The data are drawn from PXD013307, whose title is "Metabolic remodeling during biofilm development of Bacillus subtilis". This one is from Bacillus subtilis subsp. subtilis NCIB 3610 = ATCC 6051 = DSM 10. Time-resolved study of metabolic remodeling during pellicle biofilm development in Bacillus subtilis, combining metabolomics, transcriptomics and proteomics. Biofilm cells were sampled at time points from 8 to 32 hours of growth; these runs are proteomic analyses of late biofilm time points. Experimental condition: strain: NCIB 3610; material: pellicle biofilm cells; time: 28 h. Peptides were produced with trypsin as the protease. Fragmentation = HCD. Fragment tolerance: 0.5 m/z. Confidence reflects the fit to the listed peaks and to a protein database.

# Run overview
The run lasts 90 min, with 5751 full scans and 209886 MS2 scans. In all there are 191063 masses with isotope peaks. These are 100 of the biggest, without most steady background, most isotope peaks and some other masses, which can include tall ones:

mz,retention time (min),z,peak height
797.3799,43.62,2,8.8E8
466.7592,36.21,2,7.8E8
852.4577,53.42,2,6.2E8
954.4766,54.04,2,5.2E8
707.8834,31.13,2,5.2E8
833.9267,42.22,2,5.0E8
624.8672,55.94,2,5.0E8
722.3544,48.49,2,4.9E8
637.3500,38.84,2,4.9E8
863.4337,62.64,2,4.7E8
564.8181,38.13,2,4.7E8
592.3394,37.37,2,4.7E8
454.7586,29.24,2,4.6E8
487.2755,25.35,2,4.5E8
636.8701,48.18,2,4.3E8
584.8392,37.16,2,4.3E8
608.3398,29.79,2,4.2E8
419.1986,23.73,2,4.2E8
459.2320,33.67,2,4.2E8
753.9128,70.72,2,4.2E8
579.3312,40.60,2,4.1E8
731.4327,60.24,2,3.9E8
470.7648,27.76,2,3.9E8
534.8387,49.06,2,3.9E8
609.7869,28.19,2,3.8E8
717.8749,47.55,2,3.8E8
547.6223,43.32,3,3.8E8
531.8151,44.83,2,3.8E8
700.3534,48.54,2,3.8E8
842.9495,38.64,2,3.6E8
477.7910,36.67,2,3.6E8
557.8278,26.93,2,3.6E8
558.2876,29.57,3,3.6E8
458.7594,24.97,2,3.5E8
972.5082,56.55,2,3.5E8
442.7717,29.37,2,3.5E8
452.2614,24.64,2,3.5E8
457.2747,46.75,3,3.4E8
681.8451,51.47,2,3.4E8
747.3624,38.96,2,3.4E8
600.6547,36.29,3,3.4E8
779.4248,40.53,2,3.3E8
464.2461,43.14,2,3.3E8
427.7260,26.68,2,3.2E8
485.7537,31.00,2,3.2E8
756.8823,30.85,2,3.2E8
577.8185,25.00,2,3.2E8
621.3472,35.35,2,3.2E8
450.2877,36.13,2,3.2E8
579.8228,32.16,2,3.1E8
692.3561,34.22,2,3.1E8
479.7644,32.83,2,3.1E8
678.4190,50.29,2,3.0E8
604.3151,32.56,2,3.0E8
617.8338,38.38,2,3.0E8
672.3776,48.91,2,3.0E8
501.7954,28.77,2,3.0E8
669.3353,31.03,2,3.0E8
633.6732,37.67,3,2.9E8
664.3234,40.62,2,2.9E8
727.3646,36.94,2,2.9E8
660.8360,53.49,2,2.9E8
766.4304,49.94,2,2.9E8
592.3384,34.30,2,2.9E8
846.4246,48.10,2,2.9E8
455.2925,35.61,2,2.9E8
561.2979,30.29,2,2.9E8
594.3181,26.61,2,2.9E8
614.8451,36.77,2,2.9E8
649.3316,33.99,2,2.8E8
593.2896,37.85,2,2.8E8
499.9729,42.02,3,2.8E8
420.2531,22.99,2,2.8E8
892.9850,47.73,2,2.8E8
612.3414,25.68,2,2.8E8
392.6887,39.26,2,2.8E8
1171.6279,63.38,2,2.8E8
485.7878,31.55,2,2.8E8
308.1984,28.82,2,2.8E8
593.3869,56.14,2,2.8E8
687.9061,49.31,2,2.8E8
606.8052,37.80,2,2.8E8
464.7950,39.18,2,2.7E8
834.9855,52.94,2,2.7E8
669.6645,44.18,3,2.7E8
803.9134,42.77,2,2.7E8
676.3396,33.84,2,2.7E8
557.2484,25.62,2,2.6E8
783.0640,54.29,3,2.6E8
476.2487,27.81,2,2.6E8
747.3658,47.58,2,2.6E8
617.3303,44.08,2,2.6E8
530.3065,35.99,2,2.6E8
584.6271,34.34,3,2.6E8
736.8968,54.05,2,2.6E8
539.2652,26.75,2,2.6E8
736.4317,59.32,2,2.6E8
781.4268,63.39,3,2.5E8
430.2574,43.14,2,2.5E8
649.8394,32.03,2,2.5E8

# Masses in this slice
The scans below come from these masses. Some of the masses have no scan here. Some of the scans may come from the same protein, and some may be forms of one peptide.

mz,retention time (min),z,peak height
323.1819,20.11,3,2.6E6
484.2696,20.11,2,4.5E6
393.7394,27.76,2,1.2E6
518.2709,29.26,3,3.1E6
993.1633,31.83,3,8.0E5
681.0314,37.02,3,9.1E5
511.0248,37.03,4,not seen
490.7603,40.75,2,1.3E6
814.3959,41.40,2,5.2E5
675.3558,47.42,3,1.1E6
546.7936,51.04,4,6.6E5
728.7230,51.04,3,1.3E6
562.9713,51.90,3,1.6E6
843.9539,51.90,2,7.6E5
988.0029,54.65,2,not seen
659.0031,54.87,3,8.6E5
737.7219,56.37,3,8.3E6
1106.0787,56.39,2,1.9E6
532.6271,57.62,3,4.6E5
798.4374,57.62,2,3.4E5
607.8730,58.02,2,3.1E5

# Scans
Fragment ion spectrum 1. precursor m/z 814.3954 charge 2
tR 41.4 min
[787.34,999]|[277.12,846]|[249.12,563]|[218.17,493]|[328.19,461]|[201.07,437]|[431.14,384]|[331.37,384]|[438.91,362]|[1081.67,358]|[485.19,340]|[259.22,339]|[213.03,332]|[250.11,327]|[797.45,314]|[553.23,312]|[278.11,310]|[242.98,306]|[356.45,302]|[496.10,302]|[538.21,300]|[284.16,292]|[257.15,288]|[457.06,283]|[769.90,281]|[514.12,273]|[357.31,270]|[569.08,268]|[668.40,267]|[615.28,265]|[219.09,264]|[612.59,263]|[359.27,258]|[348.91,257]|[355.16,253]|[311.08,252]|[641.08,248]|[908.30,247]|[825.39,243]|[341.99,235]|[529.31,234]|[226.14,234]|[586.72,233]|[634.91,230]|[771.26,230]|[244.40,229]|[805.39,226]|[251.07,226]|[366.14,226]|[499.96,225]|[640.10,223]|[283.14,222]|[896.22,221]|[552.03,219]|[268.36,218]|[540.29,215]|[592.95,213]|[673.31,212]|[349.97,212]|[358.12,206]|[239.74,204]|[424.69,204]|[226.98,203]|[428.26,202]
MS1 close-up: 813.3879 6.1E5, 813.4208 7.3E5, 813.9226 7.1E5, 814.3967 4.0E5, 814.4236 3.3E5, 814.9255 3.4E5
Best match: M(ox)EATVNAAALAQMYK
Chance of being right: 90%
Protein: Probable phosphate butyryltransferase (yqiS, P54530)
Labelled peaks: {"249.12": "a2", "259.22": "b2-H2O", "277.12": "b2", "431.14": "b4-H2O", "569.08": "y4", "641.08": "y12++", "805.39": "precursor-H2O++"}

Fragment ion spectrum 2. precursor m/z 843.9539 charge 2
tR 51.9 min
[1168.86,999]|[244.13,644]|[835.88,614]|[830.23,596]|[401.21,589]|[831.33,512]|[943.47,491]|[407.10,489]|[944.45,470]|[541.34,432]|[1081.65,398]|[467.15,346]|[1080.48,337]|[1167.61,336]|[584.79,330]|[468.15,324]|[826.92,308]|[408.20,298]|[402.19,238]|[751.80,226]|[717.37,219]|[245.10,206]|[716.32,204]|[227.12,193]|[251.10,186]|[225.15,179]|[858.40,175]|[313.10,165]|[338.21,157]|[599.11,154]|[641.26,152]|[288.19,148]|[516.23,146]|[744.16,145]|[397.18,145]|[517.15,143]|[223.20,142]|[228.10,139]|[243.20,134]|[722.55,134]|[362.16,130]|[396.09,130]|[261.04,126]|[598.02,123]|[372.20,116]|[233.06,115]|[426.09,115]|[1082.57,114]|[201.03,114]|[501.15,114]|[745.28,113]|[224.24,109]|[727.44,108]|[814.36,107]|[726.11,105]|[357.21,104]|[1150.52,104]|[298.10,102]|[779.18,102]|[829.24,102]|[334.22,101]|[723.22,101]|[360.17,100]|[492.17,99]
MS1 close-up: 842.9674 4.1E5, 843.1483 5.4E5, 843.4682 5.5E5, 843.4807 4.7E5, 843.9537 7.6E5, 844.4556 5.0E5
Best match: WGYLSHINSLDILR
Chance of being right: 99%
Protein: Sensor histidine kinase ComP (comP, Q99027)
Labelled peaks: {"244.13": "b2", "288.19": "y2", "401.21": "y3", "407.10": "b3", "492.17": "a4", "516.23": "y4", "584.79": "y10++", "716.32": "y6", "722.55": "y12++", "744.16": "b6", "830.23": "y7", "835.88": "precursor-NH3++", "943.47": "y8", "1080.48": "y9", "1150.52": "y10-NH3", "1167.61": "y10"}

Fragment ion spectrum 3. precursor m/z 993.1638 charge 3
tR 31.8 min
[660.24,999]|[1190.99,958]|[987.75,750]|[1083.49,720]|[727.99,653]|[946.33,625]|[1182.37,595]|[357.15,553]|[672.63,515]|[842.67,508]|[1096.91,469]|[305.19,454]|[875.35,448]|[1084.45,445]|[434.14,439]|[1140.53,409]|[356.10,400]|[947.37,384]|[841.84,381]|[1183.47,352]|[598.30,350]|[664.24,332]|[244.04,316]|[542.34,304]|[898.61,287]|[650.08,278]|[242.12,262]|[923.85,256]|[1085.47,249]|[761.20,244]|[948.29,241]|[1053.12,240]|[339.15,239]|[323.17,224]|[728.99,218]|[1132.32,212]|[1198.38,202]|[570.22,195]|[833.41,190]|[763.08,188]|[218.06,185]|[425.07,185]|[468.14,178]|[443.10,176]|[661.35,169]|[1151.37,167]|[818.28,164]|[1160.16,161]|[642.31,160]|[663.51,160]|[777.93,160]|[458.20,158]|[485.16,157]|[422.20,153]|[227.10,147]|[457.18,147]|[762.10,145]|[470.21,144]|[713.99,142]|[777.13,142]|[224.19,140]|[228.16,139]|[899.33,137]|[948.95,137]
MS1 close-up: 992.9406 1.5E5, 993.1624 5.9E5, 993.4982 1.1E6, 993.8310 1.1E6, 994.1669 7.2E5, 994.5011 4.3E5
Best match: KLNELTSSMQGHQVEIVHANTPEESAK
Chance of being right: 99%
Protein: Probable phosphate butyryltransferase (yqiS, P54530)
Labelled peaks: {"218.06": "y2", "224.19": "b2-H2O", "242.12": "b2", "305.19": "y3", "339.15": "b3-NH3", "356.10": "b3", "434.14": "y4", "457.18": "a4", "468.14": "b4-NH3", "485.16": "b4", "542.34": "y10++", "598.30": "b5", "642.31": "y6-H2O", "660.24": "y6", "661.35": "y6 isotope", "664.24": "b12++", "727.99": "b13++", "761.20": "y7", "762.10": "y7 isotope", "841.84": "b15++", "875.35": "y8", "898.61": "b16++", "923.85": "y17++", "946.33": "y9", "947.37": "y9 isotope", "1053.12": "y19++", "1083.49": "y10", "1084.45": "y10 isotope", "1096.91": "y20++", "1140.53": "y21++", "1182.37": "y11", "1183.47": "y11 isotope", "1190.99": "y22++"}

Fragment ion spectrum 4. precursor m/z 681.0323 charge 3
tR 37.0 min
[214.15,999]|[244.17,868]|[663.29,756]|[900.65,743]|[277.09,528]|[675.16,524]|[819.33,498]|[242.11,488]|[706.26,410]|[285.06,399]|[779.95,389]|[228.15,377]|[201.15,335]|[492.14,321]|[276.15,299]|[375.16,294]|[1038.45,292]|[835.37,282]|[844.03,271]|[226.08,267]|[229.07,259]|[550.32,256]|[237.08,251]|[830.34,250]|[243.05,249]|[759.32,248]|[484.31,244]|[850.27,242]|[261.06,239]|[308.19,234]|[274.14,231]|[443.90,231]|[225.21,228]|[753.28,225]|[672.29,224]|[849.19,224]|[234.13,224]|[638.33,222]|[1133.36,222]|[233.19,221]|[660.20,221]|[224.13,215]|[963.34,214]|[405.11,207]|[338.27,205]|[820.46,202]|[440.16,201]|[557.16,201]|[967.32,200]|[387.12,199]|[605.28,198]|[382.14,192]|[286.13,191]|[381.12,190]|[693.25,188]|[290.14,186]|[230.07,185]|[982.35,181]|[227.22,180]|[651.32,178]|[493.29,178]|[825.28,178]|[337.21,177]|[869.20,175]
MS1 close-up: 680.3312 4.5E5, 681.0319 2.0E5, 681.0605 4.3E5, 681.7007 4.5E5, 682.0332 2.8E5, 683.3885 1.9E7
Best match: QILQNAVHVAHAVGNNMPK
Chance of being right: 99%
Protein: Probable phosphate butyryltransferase (yqiS, P54530)
Labelled peaks: {"214.15": "a2", "224.13": "b2-H2O", "226.08": "y2-H2O", "242.11": "b2", "244.17": "y2", "337.21": "b3-H2O", "375.16": "y3", "484.31": "y9++", "651.32": "b6-NH3", "660.20": "y6", "675.16": "precursor-H2O+++", "759.32": "y7", "779.95": "y15++", "830.34": "y8", "844.03": "y16++", "900.65": "y17++", "967.32": "y9", "1038.45": "y10"}

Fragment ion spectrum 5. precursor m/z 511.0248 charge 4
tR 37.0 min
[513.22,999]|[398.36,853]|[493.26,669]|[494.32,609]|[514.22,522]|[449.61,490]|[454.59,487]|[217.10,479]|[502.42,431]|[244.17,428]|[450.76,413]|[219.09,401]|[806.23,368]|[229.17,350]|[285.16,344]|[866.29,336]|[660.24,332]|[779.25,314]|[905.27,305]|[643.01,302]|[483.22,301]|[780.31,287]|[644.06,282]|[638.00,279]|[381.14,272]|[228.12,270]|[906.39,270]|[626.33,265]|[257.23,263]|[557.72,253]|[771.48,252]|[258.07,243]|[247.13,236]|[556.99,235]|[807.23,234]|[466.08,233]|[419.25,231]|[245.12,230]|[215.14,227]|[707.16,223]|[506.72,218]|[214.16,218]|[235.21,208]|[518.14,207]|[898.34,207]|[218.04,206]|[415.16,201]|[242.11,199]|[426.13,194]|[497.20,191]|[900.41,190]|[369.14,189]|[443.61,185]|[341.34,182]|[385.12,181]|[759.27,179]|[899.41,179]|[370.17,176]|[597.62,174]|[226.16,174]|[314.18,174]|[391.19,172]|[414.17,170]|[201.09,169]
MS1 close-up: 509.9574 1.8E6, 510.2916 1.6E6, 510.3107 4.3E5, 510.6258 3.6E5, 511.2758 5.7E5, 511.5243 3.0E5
The same neutral mass as scan 4, at another charge and at about the same time. The peaks in common include that scan's b2, y2, y6, y7 and y17++.
Best match: QILQNAVHVAHAVGNNMPK
Chance of being right: 98%
Protein: Probable phosphate butyryltransferase (yqiS, P54530)
Labelled peaks: {"214.16": "a2", "226.16": "y2-H2O", "242.11": "b2", "244.17": "y2", "483.22": "b4", "502.42": "b9++", "506.72": "precursor-H2O++++", "638.00": "y12++", "660.24": "y6", "759.27": "y7", "900.41": "y17++"}

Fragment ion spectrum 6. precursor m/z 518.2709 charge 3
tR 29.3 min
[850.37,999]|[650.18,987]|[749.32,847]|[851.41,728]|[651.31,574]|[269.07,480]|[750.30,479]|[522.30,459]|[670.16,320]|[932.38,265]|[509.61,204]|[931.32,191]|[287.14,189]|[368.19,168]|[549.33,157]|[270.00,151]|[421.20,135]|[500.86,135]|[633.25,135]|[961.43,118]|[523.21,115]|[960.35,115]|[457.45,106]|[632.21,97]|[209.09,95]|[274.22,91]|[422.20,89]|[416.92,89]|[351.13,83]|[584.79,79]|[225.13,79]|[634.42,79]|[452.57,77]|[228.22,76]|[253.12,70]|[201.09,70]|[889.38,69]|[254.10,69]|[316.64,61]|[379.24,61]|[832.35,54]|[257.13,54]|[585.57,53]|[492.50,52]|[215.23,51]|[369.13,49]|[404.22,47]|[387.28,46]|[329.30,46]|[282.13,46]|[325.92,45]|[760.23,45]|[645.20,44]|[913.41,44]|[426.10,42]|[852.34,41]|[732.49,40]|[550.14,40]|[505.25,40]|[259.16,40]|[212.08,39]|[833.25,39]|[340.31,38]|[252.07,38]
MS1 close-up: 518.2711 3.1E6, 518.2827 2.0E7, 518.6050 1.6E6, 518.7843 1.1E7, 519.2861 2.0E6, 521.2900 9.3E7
Best match: TIAVAHAEDEEVIR
Chance of being right: 90%
Protein: Probable phosphate butyryltransferase (yqiS, P54530)
Labelled peaks: {"215.23": "b2", "387.28": "y3", "549.33": "y9++", "584.79": "y10++", "633.25": "b12++", "670.16": "y12++", "889.38": "y7", "960.35": "y8"}

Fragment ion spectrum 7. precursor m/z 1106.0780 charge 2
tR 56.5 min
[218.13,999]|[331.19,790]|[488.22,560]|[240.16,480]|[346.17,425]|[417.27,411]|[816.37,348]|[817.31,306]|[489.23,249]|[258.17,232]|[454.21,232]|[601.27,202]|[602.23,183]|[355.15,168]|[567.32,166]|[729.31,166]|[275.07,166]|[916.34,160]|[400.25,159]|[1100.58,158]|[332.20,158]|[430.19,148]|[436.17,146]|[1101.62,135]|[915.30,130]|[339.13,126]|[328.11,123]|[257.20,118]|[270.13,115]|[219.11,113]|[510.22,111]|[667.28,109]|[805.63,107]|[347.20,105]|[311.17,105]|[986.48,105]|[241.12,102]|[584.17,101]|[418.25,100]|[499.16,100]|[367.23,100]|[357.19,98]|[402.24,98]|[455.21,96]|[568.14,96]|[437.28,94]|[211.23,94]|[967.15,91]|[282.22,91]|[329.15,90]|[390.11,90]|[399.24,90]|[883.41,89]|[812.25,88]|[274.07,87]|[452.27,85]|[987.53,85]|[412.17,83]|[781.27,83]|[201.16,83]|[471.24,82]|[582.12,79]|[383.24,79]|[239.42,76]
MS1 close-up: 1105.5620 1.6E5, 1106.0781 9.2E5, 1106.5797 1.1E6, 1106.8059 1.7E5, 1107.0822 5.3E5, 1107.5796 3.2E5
Best match: GC(cam)IVDGPLALDNAVSQIAAAQK
Chance of being right: 99%
Protein: Probable phosphate butyryltransferase (yqiS, P54530)
Labelled peaks: {"218.13": "b2", "257.20": "y2-H2O", "258.17": "y2-NH3", "275.07": "y2", "328.11": "y3-H2O", "331.19": "b3", "346.17": "y3", "399.24": "y4-H2O", "402.24": "a4", "412.17": "b4-H2O", "417.27": "y4", "418.25": "y4 isotope", "430.19": "b4", "471.24": "y5-NH3", "488.22": "y5", "489.23": "y5 isotope", "584.17": "b6-H2O", "601.27": "y6", "729.31": "y7", "805.63": "y16++", "812.25": "b8", "816.37": "y8", "883.41": "b9", "915.30": "y9", "986.48": "y10", "1100.58": "y11", "1101.62": "y11 isotope"}

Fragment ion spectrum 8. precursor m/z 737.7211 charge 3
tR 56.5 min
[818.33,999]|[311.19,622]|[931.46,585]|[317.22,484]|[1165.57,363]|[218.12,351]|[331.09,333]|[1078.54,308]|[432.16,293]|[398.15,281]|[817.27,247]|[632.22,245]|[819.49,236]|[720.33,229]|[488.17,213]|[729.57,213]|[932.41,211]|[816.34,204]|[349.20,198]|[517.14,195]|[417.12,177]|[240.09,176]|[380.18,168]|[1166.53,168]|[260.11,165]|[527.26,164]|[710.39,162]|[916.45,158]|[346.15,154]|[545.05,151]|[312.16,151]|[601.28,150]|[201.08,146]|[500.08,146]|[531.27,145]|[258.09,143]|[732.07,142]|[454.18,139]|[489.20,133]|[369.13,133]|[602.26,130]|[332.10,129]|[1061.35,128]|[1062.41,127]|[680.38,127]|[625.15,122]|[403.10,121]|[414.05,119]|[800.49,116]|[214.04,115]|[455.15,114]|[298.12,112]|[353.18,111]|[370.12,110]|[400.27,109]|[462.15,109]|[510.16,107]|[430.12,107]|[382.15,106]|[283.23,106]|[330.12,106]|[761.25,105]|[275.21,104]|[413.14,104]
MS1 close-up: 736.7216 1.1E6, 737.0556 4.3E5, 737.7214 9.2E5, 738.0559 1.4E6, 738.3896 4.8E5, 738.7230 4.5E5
Same neutral mass as scan 7, at another charge and at about the same time. Shared peaks include that scan's b3, b4, y2, y3, y4, y5, y6 and y8.
Best match: GC(cam)IVDGPLALDNAVSQIAAAQK
Chance of being right: 99%
Protein: Probable phosphate butyryltransferase (yqiS, P54530)
Labelled peaks: {"218.12": "b2", "258.09": "y2-NH3", "275.21": "y2", "331.09": "b3", "346.15": "y3", "417.12": "y4", "430.12": "b4", "488.17": "y5", "517.14": "a5", "601.28": "y6", "816.34": "y8"}

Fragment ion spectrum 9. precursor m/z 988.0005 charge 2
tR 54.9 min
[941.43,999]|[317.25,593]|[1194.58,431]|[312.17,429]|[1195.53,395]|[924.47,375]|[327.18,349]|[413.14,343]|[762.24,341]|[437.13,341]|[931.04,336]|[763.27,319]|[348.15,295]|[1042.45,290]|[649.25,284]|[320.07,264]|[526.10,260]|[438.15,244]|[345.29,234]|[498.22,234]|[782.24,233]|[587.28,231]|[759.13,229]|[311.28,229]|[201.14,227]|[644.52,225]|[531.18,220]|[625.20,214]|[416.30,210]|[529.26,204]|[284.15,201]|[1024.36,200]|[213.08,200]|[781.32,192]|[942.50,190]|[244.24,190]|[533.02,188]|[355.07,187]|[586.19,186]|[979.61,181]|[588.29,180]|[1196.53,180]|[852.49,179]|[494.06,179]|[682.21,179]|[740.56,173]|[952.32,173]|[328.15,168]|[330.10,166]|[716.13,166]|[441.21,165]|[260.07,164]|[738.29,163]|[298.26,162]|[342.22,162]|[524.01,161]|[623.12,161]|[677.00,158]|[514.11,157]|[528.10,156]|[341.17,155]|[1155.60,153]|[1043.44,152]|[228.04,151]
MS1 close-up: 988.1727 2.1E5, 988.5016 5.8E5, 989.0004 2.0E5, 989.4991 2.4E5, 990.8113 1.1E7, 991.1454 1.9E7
Best match: SASVLSHVAVFDIPDFDR
Chance of being right: 99%
Protein: Probable phosphate butyryltransferase (yqiS, P54530)
Labelled peaks: {"228.04": "b3-H2O", "327.18": "b4-H2O", "345.29": "b4", "437.13": "y3", "649.25": "y5", "682.21": "b7", "762.24": "y6", "781.32": "b8", "852.49": "b9", "1024.36": "y8", "1194.58": "y10", "1195.53": "y10 isotope"}

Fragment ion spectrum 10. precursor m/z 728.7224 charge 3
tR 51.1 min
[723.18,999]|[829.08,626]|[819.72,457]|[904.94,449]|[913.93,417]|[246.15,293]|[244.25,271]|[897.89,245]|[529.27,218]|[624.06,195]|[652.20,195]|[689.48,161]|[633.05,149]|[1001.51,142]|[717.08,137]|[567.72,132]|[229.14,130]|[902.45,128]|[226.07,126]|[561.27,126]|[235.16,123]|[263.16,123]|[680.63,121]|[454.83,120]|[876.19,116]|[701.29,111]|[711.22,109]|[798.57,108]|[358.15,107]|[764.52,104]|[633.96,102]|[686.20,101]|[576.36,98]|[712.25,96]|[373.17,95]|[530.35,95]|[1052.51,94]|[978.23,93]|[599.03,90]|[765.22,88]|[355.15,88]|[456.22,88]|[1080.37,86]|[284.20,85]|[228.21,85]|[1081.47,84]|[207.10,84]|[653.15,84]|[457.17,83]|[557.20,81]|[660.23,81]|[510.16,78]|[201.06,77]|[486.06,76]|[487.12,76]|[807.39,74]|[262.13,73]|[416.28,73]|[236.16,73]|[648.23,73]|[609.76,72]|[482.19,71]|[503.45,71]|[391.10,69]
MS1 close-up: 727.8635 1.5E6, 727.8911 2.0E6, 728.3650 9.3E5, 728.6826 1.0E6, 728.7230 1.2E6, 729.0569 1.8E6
Best match: ETC(cam)HELRPQLLYDLGLVK
Chance of being right: 99%
Protein: Sensor histidine kinase ComP (comP, Q99027)
Labelled peaks: {"228.21": "y2-H2O", "229.14": "y2-NH3", "246.15": "y2", "373.17": "b3-H2O", "391.10": "b3", "416.28": "y4", "529.27": "y5", "530.35": "y5 isotope", "576.36": "b9++", "599.03": "y15+++", "633.05": "b10++", "652.20": "y16+++", "689.48": "b11++", "764.52": "y13++", "807.39": "y7", "829.08": "y14++", "897.89": "y15++", "902.45": "y8-H2O", "904.94": "b15-H2O++ or b15-NH3++", "913.93": "b15++"}

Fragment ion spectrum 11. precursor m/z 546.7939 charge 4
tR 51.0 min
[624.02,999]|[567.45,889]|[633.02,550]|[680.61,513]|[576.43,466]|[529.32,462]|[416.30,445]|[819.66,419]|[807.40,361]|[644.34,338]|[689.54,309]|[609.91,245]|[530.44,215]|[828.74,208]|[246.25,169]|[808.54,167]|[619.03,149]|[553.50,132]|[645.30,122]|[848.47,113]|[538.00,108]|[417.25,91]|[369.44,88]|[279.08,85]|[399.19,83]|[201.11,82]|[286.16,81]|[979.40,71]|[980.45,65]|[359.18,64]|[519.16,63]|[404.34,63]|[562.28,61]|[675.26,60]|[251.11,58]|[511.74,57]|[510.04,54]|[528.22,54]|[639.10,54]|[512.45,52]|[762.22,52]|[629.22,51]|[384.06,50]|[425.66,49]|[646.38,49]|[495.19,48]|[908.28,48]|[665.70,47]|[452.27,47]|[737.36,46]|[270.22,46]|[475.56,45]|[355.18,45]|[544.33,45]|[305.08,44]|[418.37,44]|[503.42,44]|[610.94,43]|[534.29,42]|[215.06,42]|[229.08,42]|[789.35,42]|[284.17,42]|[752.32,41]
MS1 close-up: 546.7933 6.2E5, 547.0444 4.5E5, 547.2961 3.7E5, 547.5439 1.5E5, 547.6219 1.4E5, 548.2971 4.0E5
The same neutral mass as scan 10, at another charge and at about the same time. The peaks in common include scan 10's b9++, b10++, b11++, y2, y4, y5 and y7.
Best match: ETC(cam)HELRPQLLYDLGLVK
Chance of being right: 99%
Protein: Sensor histidine kinase ComP (comP, Q99027)
Labelled peaks: {"229.08": "y2-NH3", "246.25": "y2", "359.18": "y3", "399.19": "y4-NH3", "416.30": "y4", "417.25": "y4 isotope", "528.22": "b4", "529.32": "y5", "530.44": "y5 isotope", "567.45": "b9-H2O++", "576.43": "b9++", "629.22": "a5", "633.02": "b10++", "644.34": "y6", "645.30": "y6 isotope", "689.54": "b11++", "752.32": "b6-H2O", "807.40": "y7", "808.54": "y7 isotope", "828.74": "b13++ or y14++"}

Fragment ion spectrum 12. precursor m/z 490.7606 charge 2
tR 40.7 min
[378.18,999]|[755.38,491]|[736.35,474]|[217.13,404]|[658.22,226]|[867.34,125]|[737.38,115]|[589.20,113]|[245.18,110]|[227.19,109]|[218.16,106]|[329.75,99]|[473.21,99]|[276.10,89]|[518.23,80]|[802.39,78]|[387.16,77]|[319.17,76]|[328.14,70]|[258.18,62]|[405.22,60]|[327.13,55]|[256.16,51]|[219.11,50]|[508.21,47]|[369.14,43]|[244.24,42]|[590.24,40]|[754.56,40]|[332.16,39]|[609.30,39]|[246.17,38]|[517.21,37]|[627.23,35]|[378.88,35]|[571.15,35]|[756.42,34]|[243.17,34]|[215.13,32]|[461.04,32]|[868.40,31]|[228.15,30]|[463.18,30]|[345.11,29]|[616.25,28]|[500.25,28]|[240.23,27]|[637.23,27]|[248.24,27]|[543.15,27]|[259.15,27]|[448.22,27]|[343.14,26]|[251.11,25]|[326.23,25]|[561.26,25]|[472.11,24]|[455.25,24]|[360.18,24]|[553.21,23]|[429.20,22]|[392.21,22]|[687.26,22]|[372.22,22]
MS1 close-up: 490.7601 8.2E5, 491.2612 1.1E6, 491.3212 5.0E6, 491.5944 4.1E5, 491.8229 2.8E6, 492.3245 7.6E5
Best match: LMFAIEEK
Chance of being right: 99%
Protein: Sensor histidine kinase ComP (comP, Q99027)
Labelled peaks: {"217.13": "a2", "227.19": "b2-H2O", "245.18": "b2", "276.10": "y2", "387.16": "y3-H2O", "392.21": "b3", "405.22": "y3", "463.18": "b4", "500.25": "y4-H2O", "518.23": "y4", "589.20": "y5", "590.24": "y5 isotope", "687.26": "b6-H2O", "736.35": "y6", "737.38": "y6 isotope", "867.34": "y7", "868.40": "y7 isotope"}

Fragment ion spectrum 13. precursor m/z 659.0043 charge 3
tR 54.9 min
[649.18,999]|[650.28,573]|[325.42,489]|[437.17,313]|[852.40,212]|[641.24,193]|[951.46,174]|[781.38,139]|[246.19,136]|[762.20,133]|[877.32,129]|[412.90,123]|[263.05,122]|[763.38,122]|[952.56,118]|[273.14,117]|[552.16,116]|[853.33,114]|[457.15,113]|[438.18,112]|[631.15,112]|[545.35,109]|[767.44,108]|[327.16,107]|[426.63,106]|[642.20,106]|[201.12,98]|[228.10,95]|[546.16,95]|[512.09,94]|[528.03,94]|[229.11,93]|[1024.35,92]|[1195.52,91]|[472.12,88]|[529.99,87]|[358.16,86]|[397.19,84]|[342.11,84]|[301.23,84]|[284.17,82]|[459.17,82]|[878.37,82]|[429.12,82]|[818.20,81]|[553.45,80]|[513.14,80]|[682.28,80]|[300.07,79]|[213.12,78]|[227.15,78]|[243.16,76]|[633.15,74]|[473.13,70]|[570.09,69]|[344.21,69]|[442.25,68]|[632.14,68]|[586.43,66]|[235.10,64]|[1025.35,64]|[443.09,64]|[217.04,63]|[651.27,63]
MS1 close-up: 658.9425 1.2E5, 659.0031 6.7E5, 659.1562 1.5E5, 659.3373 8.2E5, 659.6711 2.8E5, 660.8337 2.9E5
The same neutral mass as scan 9, at another charge and at about the same time. The peaks in common include scan 9's b7, b8, b9, y3, y5, y6 and y8.
Best match: SASVLSHVAVFDIPDFDR
Chance of being right: 99%
Protein: Probable phosphate butyryltransferase (yqiS, P54530)
Labelled peaks: {"228.10": "b3-H2O", "246.19": "b3", "273.14": "y2-NH3 or b6++", "325.42": "y5++", "327.16": "b4-H2O", "426.63": "b9++", "437.17": "y3", "438.18": "y3 isotope", "545.35": "b6", "552.16": "y4", "649.18": "y5", "682.28": "b7", "762.20": "y6", "781.38": "b8", "852.40": "b9", "853.33": "b9 isotope", "877.32": "y7", "878.37": "y7 isotope", "951.46": "b10", "952.56": "b10 isotope", "1024.35": "y8", "1025.35": "y8 isotope", "1195.52": "b12-H2O"}

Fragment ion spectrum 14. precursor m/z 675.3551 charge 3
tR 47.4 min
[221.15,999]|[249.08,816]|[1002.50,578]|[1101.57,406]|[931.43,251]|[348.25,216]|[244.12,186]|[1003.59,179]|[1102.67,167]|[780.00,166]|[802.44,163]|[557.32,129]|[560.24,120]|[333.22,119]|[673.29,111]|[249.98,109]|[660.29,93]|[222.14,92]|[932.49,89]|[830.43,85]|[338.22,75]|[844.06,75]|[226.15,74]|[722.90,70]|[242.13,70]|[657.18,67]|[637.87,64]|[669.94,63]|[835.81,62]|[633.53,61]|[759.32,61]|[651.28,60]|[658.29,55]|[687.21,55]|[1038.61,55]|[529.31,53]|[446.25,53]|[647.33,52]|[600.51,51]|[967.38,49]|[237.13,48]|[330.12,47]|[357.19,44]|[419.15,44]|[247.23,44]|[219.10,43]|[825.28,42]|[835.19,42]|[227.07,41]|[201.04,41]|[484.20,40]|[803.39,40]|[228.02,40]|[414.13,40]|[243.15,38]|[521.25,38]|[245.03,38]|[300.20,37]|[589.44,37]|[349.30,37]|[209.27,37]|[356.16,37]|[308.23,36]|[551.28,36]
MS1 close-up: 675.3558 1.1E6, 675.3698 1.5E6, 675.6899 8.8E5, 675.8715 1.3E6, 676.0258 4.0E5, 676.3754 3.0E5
Relative to scan 5, this peptide measures about 17.03 Da lighter. The peaks in common include that scan's y2, y6 and y12++.
Best match: (pyro)-QILQNAVHVAHAVGNNMPK
Chance of being right: 99%
Protein: Probable phosphate butyryltransferase (yqiS, P54530)
Labelled peaks: {"226.15": "y2-H2O", "244.12": "y2", "338.22": "b3", "357.19": "y3-H2O", "484.20": "y9++", "529.31": "b10++", "637.87": "y12++", "651.28": "b6", "660.29": "y6", "722.90": "y14++", "780.00": "y15++", "830.43": "y8", "844.06": "y16++", "967.38": "y9", "1038.61": "y10"}

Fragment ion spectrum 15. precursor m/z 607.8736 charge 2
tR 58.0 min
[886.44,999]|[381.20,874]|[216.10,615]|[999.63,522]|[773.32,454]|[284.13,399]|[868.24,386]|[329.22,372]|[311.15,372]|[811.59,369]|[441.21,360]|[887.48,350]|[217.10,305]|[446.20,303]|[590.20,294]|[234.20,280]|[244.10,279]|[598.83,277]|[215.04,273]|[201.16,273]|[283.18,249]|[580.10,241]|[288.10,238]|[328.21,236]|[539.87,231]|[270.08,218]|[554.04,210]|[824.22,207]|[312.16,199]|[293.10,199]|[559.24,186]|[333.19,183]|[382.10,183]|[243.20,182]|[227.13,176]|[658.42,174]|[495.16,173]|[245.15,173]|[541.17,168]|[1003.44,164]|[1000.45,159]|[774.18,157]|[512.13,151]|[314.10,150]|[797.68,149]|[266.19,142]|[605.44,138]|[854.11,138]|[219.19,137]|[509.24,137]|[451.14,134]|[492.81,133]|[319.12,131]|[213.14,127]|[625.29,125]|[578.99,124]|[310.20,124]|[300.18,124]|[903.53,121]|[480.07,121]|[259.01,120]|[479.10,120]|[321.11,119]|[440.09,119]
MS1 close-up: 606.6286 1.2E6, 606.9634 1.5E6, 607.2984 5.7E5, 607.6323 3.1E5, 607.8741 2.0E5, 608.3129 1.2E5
Best match: NTILDVLLVSK
Chance of being right: 99%
Protein: Sensor histidine kinase ComP (comP, Q99027)
Labelled peaks: {"216.10": "b2", "234.20": "y2", "311.15": "b3-H2O", "329.22": "b3", "333.19": "y3", "446.20": "y4", "559.24": "y5", "598.83": "precursor-H2O++", "658.42": "y6", "773.32": "y7", "774.18": "y7 isotope", "886.44": "y8", "887.48": "y8 isotope", "999.63": "y9", "1000.45": "y9 isotope"}

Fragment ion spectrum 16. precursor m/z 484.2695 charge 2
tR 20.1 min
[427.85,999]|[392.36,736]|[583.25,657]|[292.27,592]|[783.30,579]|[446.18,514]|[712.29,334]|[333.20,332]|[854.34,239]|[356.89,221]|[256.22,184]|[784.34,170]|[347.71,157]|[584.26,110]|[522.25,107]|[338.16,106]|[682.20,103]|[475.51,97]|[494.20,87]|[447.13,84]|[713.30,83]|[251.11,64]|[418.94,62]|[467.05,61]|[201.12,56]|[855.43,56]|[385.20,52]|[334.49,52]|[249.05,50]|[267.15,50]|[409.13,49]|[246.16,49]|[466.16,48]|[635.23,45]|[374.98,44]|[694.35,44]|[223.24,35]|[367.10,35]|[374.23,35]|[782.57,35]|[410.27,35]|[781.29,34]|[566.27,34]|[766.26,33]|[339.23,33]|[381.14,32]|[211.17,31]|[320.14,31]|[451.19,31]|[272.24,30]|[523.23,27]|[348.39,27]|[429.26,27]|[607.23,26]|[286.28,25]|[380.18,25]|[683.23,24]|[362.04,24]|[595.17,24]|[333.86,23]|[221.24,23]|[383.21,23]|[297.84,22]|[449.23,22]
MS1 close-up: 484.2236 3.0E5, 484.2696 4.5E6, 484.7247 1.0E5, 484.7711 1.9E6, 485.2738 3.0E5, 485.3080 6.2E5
Best match: LAAEHLSAR
Chance of being right: 99%
Protein: Probable phosphate butyryltransferase (yqiS, P54530)
Labelled peaks: {"246.16": "y2", "256.22": "b3", "292.27": "y5++", "333.20": "y3", "347.71": "y6-H2O++", "356.89": "y6++", "367.10": "b4-H2O", "385.20": "b4", "392.36": "y7++", "427.85": "y8++", "429.26": "y4-NH3", "446.18": "y4", "447.13": "y4 isotope", "475.51": "precursor-H2O++", "494.20": "a5", "522.25": "b5", "523.23": "b5 isotope", "566.27": "y5-NH3", "583.25": "y5", "584.26": "y5 isotope", "635.23": "b6", "712.29": "y6", "713.30": "y6 isotope", "783.30": "y7", "784.34": "y7 isotope", "854.34": "y8", "855.43": "y8 isotope"}

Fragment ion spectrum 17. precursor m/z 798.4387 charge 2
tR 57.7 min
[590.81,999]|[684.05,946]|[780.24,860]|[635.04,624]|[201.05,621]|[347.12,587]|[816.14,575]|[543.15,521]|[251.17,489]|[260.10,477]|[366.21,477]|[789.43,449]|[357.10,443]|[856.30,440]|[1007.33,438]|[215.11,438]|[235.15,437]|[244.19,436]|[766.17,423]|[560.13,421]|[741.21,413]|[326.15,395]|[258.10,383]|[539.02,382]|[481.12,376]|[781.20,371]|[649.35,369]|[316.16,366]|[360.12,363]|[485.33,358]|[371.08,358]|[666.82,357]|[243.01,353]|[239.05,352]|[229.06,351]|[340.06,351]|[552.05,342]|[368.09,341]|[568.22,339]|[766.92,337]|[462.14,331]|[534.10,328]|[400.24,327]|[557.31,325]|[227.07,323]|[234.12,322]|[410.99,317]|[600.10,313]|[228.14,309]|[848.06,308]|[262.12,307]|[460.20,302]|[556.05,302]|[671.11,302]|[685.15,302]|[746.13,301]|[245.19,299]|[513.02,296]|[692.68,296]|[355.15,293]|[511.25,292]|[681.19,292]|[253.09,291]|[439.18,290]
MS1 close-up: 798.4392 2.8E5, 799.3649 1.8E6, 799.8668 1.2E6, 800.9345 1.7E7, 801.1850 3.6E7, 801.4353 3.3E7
Best match: DLHDSVLQDLISLK
Chance of being right: 99%
Protein: Sensor histidine kinase ComP (comP, Q99027)
Labelled peaks: {"201.05": "a2", "229.06": "b2", "260.10": "y2", "347.12": "y3", "366.21": "b3", "460.20": "y4", "481.12": "b4", "568.22": "b5", "780.24": "b7", "781.20": "b7 isotope", "789.43": "precursor-H2O++"}

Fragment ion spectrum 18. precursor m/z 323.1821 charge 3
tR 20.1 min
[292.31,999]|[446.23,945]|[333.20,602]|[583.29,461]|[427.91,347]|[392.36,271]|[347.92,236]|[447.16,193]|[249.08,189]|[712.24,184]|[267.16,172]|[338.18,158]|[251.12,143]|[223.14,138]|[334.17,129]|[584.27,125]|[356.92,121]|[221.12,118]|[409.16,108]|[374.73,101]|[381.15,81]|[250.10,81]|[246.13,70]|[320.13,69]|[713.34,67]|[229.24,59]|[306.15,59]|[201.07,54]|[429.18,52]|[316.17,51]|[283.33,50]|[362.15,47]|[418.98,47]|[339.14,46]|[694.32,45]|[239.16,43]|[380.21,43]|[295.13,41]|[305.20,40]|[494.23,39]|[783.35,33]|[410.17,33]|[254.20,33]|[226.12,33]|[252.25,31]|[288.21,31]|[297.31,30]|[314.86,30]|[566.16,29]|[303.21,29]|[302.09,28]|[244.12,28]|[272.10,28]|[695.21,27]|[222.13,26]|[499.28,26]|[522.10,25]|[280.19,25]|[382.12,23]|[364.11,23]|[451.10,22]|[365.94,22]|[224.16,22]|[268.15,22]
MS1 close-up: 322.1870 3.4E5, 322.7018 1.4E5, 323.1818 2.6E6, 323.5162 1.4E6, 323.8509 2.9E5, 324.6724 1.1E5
The same neutral mass as scan 16, at another charge and at about the same time. The peaks in common include that scan's y4, y5, y5++, y6, y6++, y7, y7++ and y8++.
Best match: LAAEHLSAR
Chance of being right: 99%
Protein: Probable phosphate butyryltransferase (yqiS, P54530)
Labelled peaks: {"246.13": "y2", "292.31": "y5++", "316.17": "y3-NH3", "333.20": "y3", "356.92": "y6++", "392.36": "y7++", "427.91": "y8++", "446.23": "y4", "447.16": "y4 isotope", "583.29": "y5", "584.27": "y5 isotope", "712.24": "y6", "713.34": "y6 isotope", "783.35": "y7"}

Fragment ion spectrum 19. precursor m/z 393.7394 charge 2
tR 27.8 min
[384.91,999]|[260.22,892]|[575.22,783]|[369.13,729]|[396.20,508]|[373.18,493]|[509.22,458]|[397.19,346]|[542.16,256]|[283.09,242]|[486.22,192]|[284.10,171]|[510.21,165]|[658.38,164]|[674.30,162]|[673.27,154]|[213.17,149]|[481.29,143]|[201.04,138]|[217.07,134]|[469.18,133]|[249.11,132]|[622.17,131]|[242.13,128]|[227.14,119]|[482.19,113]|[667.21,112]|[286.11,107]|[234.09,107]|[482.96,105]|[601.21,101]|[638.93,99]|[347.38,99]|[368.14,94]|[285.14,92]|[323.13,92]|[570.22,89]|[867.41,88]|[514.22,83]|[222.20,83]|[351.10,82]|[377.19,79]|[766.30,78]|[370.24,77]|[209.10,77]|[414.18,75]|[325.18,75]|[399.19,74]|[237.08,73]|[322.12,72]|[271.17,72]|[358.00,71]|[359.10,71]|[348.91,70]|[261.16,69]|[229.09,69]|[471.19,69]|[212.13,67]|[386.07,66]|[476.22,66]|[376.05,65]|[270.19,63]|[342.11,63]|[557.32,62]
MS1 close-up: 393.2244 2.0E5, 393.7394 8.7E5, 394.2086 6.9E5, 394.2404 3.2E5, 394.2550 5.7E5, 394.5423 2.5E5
Best match: QGDIILK
Chance of being right: 95%
Protein: Sensor histidine kinase ComP (comP, Q99027)
Labelled peaks: {"242.13": "y2-H2O", "260.22": "y2", "283.09": "b3-H2O", "373.18": "y3", "384.91": "precursor-H2O++", "396.20": "b4-H2O", "414.18": "b4", "486.22": "y4", "509.22": "b5-H2O", "601.21": "y5", "622.17": "b6-H2O", "658.38": "y6"}

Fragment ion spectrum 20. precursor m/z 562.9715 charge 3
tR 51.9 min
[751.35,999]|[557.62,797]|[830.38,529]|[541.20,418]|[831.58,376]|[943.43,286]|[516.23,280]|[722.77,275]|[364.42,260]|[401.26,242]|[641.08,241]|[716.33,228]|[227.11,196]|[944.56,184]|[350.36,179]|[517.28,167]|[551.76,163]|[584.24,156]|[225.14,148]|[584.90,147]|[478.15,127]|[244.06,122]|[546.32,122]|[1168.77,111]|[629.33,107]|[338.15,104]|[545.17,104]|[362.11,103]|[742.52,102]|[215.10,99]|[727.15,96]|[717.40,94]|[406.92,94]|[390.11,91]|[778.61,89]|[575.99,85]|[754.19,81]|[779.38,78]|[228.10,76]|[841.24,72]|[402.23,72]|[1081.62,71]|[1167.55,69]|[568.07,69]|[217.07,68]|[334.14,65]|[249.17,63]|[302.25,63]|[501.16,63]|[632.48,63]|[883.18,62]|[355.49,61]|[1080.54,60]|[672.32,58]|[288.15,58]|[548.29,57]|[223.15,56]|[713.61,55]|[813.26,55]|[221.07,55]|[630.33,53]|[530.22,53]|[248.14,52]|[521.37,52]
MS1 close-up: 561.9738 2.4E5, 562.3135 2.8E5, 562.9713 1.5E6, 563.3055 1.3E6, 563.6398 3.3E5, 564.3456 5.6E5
Same neutral mass as scan 2, at another charge and at about the same time. Shared peaks include scan 2's y3, y4, y6, y7, y8, y9, y10 and y12++.
Best match: WGYLSHINSLDILR
Chance of being right: 99%
Protein: Sensor histidine kinase ComP (comP, Q99027)
Labelled peaks: {"244.06": "b2", "288.15": "y2", "390.11": "y10+++ or b3-NH3", "401.26": "y3", "402.23": "y3 isotope", "516.23": "y4", "530.22": "b9++", "541.20": "y9++", "584.24": "y10++", "629.33": "y5", "630.33": "y5 isotope", "641.08": "y11++", "716.33": "y6", "717.40": "y6 isotope", "722.77": "y12++", "751.35": "y13++", "830.38": "y7", "943.43": "y8", "944.56": "y8 isotope", "1080.54": "y9", "1167.55": "y10"}

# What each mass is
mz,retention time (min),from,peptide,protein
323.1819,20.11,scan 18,LAAEHLSAR,yqiS
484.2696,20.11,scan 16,LAAEHLSAR,yqiS
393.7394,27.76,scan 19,QGDIILK,comP
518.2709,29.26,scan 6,TIAVAHAEDEEVIR,yqiS
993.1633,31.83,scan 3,KLNELTSSMQGHQVEIVHANTPEESAK,yqiS
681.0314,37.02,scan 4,QILQNAVHVAHAVGNNMPK,yqiS
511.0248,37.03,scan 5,QILQNAVHVAHAVGNNMPK,yqiS
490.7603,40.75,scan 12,LMFAIEEK,comP
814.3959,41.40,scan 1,M(ox)EATVNAAALAQMYK,yqiS
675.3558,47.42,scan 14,(pyro)-QILQNAVHVAHAVGNNMPK,yqiS
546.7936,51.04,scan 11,ETC(cam)HELRPQLLYDLGLVK,comP
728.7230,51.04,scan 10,ETC(cam)HELRPQLLYDLGLVK,comP
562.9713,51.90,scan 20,WGYLSHINSLDILR,comP
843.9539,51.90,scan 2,WGYLSHINSLDILR,comP
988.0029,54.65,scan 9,SASVLSHVAVFDIPDFDR,yqiS
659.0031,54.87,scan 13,SASVLSHVAVFDIPDFDR,yqiS
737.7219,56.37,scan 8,GC(cam)IVDGPLALDNAVSQIAAAQK,yqiS
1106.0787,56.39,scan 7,GC(cam)IVDGPLALDNAVSQIAAAQK,yqiS
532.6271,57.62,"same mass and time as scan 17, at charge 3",DLHDSVLQDLISLK,comP
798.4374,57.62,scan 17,DLHDSVLQDLISLK,comP
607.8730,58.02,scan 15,NTILDVLLVSK,comP

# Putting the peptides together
- Scans 1, 3, 4, 5, 6, 7, 8, 9, 13, 14, 16 and 18: 7 peptides of Probable phosphate butyryltransferase (yqiS, P54530). These scans cover residues 17-30, 34-42, 51-77, 114-131, 151-169, 183-197 and 203-224 of its 299 residues.
- Scans 2, 10, 11, 12, 15, 17, 19 and 20: 6 peptides of Sensor histidine kinase ComP (comP, Q99027). These scans cover residues 63-69, 82-95, 428-438, 559-566, 574-587 and 628-645 of its 769 residues.